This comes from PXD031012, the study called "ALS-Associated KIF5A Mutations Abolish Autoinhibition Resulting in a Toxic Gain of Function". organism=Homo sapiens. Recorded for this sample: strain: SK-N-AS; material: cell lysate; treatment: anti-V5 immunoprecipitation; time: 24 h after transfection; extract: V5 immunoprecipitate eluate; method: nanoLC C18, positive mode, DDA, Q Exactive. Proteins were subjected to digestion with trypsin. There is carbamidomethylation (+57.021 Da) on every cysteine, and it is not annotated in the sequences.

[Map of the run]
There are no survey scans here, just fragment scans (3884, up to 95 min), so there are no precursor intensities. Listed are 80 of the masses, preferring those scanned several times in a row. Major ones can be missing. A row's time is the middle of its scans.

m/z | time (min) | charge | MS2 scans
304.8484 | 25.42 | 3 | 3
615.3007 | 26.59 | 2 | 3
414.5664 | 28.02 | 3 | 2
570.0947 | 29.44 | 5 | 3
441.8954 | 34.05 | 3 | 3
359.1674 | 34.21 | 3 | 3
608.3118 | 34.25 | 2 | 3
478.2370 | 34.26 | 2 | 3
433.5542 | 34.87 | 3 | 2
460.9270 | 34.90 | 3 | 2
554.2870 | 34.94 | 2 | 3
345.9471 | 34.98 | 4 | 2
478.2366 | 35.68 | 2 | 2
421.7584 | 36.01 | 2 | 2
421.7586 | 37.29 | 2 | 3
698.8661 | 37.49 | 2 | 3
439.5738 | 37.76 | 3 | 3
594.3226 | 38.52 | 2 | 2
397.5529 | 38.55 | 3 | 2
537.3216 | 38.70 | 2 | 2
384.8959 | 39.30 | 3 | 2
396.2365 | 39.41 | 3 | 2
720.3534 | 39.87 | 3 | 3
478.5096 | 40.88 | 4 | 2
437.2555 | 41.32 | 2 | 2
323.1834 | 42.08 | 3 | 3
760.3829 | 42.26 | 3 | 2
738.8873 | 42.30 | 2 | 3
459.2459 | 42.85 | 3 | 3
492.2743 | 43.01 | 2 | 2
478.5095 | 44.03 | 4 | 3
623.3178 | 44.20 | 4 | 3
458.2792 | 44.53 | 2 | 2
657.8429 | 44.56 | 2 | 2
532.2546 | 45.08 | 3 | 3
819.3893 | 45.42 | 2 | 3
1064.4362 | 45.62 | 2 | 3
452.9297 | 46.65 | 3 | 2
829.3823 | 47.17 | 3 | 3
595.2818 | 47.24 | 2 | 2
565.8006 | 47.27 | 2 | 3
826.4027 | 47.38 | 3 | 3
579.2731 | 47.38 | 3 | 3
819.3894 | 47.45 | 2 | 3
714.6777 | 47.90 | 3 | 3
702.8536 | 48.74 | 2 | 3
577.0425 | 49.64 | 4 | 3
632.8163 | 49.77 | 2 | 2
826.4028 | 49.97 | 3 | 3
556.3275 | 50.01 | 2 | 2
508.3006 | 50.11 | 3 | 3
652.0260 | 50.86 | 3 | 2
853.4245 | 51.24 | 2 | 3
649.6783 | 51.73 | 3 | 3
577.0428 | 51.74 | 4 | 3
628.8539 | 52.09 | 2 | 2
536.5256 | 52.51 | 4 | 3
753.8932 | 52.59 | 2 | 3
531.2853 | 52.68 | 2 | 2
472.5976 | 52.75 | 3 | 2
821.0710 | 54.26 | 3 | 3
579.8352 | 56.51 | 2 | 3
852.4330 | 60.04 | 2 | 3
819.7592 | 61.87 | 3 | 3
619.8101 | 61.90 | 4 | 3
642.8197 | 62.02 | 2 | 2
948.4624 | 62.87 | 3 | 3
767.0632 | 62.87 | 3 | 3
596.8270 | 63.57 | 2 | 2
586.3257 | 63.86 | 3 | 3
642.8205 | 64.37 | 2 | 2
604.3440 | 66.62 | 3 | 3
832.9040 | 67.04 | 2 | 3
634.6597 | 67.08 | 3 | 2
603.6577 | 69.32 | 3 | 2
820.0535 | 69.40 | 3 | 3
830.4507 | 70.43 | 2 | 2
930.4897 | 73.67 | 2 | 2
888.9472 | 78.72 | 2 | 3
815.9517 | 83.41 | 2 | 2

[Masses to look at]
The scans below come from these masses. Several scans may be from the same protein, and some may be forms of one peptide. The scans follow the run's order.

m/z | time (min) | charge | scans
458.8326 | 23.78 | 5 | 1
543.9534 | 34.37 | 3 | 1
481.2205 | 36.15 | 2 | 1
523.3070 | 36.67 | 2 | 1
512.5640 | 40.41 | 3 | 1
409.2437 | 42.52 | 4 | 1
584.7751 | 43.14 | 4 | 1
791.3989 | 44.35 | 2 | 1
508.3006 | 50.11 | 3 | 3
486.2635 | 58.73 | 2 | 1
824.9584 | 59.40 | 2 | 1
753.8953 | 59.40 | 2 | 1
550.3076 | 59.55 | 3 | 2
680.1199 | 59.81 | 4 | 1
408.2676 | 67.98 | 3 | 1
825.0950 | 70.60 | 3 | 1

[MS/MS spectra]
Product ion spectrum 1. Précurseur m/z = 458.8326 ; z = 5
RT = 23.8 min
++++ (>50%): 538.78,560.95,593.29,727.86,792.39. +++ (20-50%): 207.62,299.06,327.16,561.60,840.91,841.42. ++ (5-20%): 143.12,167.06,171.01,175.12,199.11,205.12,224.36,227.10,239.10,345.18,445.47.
Annotated peaks:
* 175.12 = y1
* 205.12 = y3^2+
* 538.78 = y9^2+
* 727.86 = y13^2+
* 792.39 = y14^2+
* 840.91 = y15^2+
* 560.95 = y15^3+
* 593.29 = y16^3+
* 345.18 = b4
* 327.16 = b4-18
* 143.12 = a2
* 199.11 = internal TP
* 227.10 = internal PE
Potential peptides:
* VASSPAPPEGPSHPREPSTPHR, 90%

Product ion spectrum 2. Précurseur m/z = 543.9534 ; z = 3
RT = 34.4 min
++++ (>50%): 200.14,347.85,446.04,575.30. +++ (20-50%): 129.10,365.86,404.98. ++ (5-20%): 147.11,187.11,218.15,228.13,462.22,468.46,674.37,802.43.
Annotated peaks:
* 147.11 = y1
* 575.30 = y5
* 129.10 = y1-18
* 228.13 = b4-17^2+
Potential peptides:
* KVFPPDEIEQVSNK, 60%

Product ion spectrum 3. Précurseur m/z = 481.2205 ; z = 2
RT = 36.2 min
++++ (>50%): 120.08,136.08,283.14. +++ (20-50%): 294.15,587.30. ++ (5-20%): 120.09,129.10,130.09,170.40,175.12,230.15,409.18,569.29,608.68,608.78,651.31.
Annotated peaks:
* 294.15 = y2
* 409.18 = y3
* 651.31 = y5
* 129.10 = y1-18
* 130.09 = y1-17
* 230.15 = y2-64
* 283.14 = a2
* 120.08 = imm F
* 136.08 = imm Y
Potential peptides:
* FYEIDM(+15.99)K, 98%

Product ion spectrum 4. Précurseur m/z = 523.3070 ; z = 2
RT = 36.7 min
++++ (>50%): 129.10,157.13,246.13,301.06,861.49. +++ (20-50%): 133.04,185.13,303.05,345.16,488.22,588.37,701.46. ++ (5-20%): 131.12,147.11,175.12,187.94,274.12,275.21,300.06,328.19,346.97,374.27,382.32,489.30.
Annotated peaks:
* 147.11 = y1
* 275.21 = y2
* 374.27 = y3
* 489.30 = y4
* 588.37 = y5
* 701.46 = y6
* 861.49 = y7
* 185.13 = b2
* 345.16 = b3
* 129.10 = y1-18
* 157.13 = a2
* 246.13 = internal LC-28
* 274.12 = internal LC
* 328.19 = internal LVD
* 488.22 = internal CLVD
* 133.04 = imm C(cam)
Potential peptides:
* ALCLVDVKK, 99%

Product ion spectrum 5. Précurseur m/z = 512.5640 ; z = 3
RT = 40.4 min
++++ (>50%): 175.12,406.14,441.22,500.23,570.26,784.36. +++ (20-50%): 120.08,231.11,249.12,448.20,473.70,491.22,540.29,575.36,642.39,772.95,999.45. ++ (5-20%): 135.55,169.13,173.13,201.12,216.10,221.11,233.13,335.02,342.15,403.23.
Annotated peaks:
* 175.12 = y1
* 441.22 = y3
* 221.11 = y3^2+
* 570.26 = y4
* 784.36 = y6
* 999.45 = y8
* 500.23 = y8^2+
* 448.20 = y7-17^2+
* 491.22 = y8-18^2+
* 406.14 = b3-18
* 249.12 = a2
* 173.13 = internal LS-28
* 201.12 = internal LS
* 216.10 = internal SQ
* 120.08 = imm F
Potential peptides:
* EFM(+15.99)LSQDVEHER, 90%

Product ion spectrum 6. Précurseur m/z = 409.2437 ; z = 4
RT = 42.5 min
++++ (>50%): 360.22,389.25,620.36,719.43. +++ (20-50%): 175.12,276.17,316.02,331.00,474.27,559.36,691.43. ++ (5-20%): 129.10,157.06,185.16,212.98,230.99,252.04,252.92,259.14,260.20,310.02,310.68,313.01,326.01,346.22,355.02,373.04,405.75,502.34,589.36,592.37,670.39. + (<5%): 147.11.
Annotated peaks:
* 175.12 = y1
* 276.17 = y2
* 389.25 = y3
* 502.34 = y4
* 559.36 = y5
* 620.36 = b6
* 310.68 = b6^2+
* 719.43 = b7
* 360.22 = b7^2+
* 474.27 = b9^2+
* 259.14 = y2-17
* 670.39 = y6-17
* 592.37 = a6
* 691.43 = a7
Potential peptides:
* HRVVGAVIDQGLITR, 99%

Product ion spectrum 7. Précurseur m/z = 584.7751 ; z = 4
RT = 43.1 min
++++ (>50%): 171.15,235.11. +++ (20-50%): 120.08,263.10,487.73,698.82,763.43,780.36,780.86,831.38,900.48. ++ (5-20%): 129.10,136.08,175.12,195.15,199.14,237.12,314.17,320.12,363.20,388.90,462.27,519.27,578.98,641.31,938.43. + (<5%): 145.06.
Annotated peaks:
* 175.12 = y1
* 363.20 = y3
* 462.27 = y4
* 763.43 = y7
* 900.48 = y8
* 519.27 = y9^2+
* 641.31 = y11^2+
* 698.82 = y12^2+
* 780.36 = y13^2+
* 938.43 = y17^2+
* 199.14 = b2
* 314.17 = b3
* 171.15 = a2
* 145.06 = internal GS
* 235.11 = internal DF-28
* 263.10 = internal DF
* 320.12 = internal DFG
* 120.08 = imm F
* 136.08 = imm Y
* 780.86 = y13^2+ isotope
Potential peptides:
* VVDFGSATYDDEHHSTLVSTR, 99%

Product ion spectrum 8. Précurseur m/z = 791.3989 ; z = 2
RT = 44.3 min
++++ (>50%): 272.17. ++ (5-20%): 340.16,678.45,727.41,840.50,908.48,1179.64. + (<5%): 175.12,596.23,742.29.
Annotated peaks:
* 175.12 = y1
* 272.17 = y2
* 727.41 = y7
* 840.50 = y8
* 1179.64 = y12
* 742.29 = b8
* 596.23 = b7-18
* 340.16 = internal PGGQ
Potential peptides:
* ETGDPGGQLVLAGDPR, 90%

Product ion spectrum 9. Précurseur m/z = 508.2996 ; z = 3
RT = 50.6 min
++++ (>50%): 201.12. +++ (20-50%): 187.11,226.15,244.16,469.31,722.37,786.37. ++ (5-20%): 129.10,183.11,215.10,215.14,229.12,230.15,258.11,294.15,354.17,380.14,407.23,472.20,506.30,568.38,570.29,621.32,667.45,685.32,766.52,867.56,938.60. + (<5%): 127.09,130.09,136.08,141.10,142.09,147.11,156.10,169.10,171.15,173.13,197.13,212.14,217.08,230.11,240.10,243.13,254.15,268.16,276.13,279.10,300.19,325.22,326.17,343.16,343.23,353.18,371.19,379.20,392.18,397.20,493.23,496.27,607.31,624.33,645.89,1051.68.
Annotated peaks:
* 147.11 = y1
* 244.16 = y2
* 469.31 = y4
* 568.38 = y5
* 667.45 = y6
* 766.52 = y7
* 867.56 = y8
* 938.60 = y9
* 1051.68 = y10
* 215.10 = b2
* 343.16 = b3
* 472.20 = b4
* 129.10 = y1-18
* 130.09 = y1-17
* 226.15 = y2-18
* 645.89 = y12-18^2+
* 187.11 = a2
* 300.19 = internal TVV
* 325.22 = internal VPK
* 353.18 = internal QEI-18
* 371.19 = internal QEI
Potential peptides:
* DVQEIATVVVPKPK, 99%

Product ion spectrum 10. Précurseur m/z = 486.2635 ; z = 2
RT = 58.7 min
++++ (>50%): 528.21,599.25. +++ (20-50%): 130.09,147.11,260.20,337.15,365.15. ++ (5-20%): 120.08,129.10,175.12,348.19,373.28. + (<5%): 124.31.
Annotated peaks:
* 147.11 = y1
* 260.20 = y2
* 373.28 = y3
* 599.25 = b5
* 129.10 = y1-18
* 130.09 = y1-17
* 120.08 = imm F
Potential peptides:
* (-17.03)-QFENPIIK, 90%

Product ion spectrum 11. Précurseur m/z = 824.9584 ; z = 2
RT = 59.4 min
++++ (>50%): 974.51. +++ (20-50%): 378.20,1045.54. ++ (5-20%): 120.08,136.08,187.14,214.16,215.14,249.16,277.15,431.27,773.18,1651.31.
Annotated peaks:
* 431.27 = y3
* 974.51 = y8
* 1045.54 = y9
* 215.14 = b2
* 378.20 = b3
* 187.14 = a2
* 249.16 = internal LY-28
* 277.15 = internal LY
* 120.08 = imm F
* 136.08 = imm Y
Potential peptides:
* TLYLLAPSFPDKQR, 90%

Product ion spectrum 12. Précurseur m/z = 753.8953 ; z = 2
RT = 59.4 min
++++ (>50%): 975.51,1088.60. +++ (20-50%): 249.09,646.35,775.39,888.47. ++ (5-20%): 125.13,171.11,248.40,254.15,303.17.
Annotated peaks:
* 646.35 = b5
* 775.39 = b6
* 888.47 = b7
* 975.51 = b8
Potential peptides:
* M(+15.99)LEKKELSEDIR, 75%

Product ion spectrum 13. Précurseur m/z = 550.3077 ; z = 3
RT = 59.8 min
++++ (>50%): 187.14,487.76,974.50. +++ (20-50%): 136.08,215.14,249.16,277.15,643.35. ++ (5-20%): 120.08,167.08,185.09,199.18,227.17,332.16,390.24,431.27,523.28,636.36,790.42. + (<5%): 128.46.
The same neutral mass as scan 11, in a different charge state and at about the same time. Shared peaks include that scan's b2, y3 and y8.
Annotated peaks:
* 431.27 = y3
* 643.35 = y5
* 790.42 = y6
* 974.50 = y8
* 487.76 = y8^2+
* 523.28 = y9^2+
* 636.36 = y11^2+
* 215.14 = b2
* 187.14 = a2
* 167.08 = internal PS-18
* 185.09 = internal PS
* 199.18 = internal LL-28
* 227.17 = internal LL
* 249.16 = internal LY-28
* 277.15 = internal LY
* 332.16 = internal PSF
* 390.24 = internal LYL
* 120.08 = imm F
* 136.08 = imm Y
Potential peptides:
* TLYLLAPSFPDKQR, 99%

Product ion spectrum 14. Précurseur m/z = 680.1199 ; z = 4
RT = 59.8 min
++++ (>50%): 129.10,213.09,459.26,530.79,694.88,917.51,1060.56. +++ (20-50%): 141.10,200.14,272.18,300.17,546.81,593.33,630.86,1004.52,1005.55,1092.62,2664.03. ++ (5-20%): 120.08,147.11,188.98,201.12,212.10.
Annotated peaks:
* 147.11 = y1
* 593.33 = y5
* 917.51 = y8
* 459.26 = y8^2+
* 1092.62 = b10
* 546.81 = b10^2+
* 630.86 = b12^2+
* 694.88 = b13^2+
* 129.10 = y1-18
* 201.12 = internal SL
* 212.10 = internal PN
* 213.09 = internal PD
* 120.08 = imm F
Potential peptides:
* VKQSLAQSHLPAQPDISPNIFEAVK, 90%

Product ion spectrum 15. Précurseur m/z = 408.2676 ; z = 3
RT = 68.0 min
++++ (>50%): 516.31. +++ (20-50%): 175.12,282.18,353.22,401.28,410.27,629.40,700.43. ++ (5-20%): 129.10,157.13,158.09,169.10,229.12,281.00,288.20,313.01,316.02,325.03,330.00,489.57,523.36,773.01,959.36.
Annotated peaks:
* 175.12 = y1
* 288.20 = y2
* 401.28 = y3
* 516.31 = y4
* 629.40 = y5
* 700.43 = y6
* 410.27 = b4
* 523.36 = b5
* 158.09 = y1-17
* 169.10 = internal PA
* 229.12 = internal LD
* 282.18 = internal LPA
* 353.22 = internal PAIA
Potential peptides:
* KLPAIALDLLR, 99%

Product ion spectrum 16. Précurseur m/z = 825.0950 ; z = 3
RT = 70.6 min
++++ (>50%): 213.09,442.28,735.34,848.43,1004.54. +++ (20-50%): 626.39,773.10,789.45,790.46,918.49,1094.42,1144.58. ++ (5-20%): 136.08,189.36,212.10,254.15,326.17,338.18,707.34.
Annotated peaks:
* 1004.54 = y9
* 735.34 = b7
* 848.43 = b8
* 1144.58 = b11
* 707.34 = a7
* 326.17 = internal PDI
* 338.18 = internal SHL
Potential peptides:
* (-17.03)-QSLAQSHLPAQPDISPNIFEAVK, 60%

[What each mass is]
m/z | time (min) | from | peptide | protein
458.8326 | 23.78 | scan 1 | VASSPAPPEGPSHPREPSTPHR | CIT
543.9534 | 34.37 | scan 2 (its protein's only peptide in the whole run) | KVFPPDEIEQVSNK (uncertain) | MTCH1, if the peptide is right (rests on one peptide)
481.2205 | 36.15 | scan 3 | FYEIDM(+15.99)K | CIT
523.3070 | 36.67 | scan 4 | ALCLVDVKK | CIT
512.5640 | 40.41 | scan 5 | EFM(+15.99)LSQDVEHER | CLK1
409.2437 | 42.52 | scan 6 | HRVVGAVIDQGLITR | C11orf98
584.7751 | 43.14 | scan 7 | VVDFGSATYDDEHHSTLVSTR | CLK1 (or a close relative)
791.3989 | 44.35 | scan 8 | ETGDPGGQLVLAGDPR | MOV10
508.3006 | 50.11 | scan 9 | DVQEIATVVVPKPK | LLPH
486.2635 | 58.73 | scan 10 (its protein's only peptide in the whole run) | (-17.03)-QFENPIIK | MKRN2 (rests on one peptide)
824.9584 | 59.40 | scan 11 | TLYLLAPSFPDKQR | CIT
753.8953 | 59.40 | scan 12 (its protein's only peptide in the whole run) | M(+15.99)LEKKELSEDIR (uncertain) | EVPL, if the peptide is right (rests on one peptide)
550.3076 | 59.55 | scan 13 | TLYLLAPSFPDKQR | CIT
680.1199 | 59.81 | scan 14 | VKQSLAQSHLPAQPDISPNIFEAVK | CIT
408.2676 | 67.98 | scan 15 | KLPAIALDLLR | MYBBP1A
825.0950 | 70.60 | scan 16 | (-17.03)-QSLAQSHLPAQPDISPNIFEAVK (uncertain) | CIT, if the peptide is right

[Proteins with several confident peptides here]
- Scans 1, 3, 4, 11, 13 and 14: 5 peptides of Citron Rho-interacting kinase (CIT, O14578). These scans cover residues 1540-1553, 1653-1686, 1751-1757 and 1937-1958 of its 2027 residues. Scan 16 may belong here too.
- Scans 5 and 7: 2 peptides of Dual specificity protein kinase CLK1 (CLK1, P49759). These scans cover residues 323-343 and 438-449 of its 484 residues. 1 of the peptides could also come from a close relative.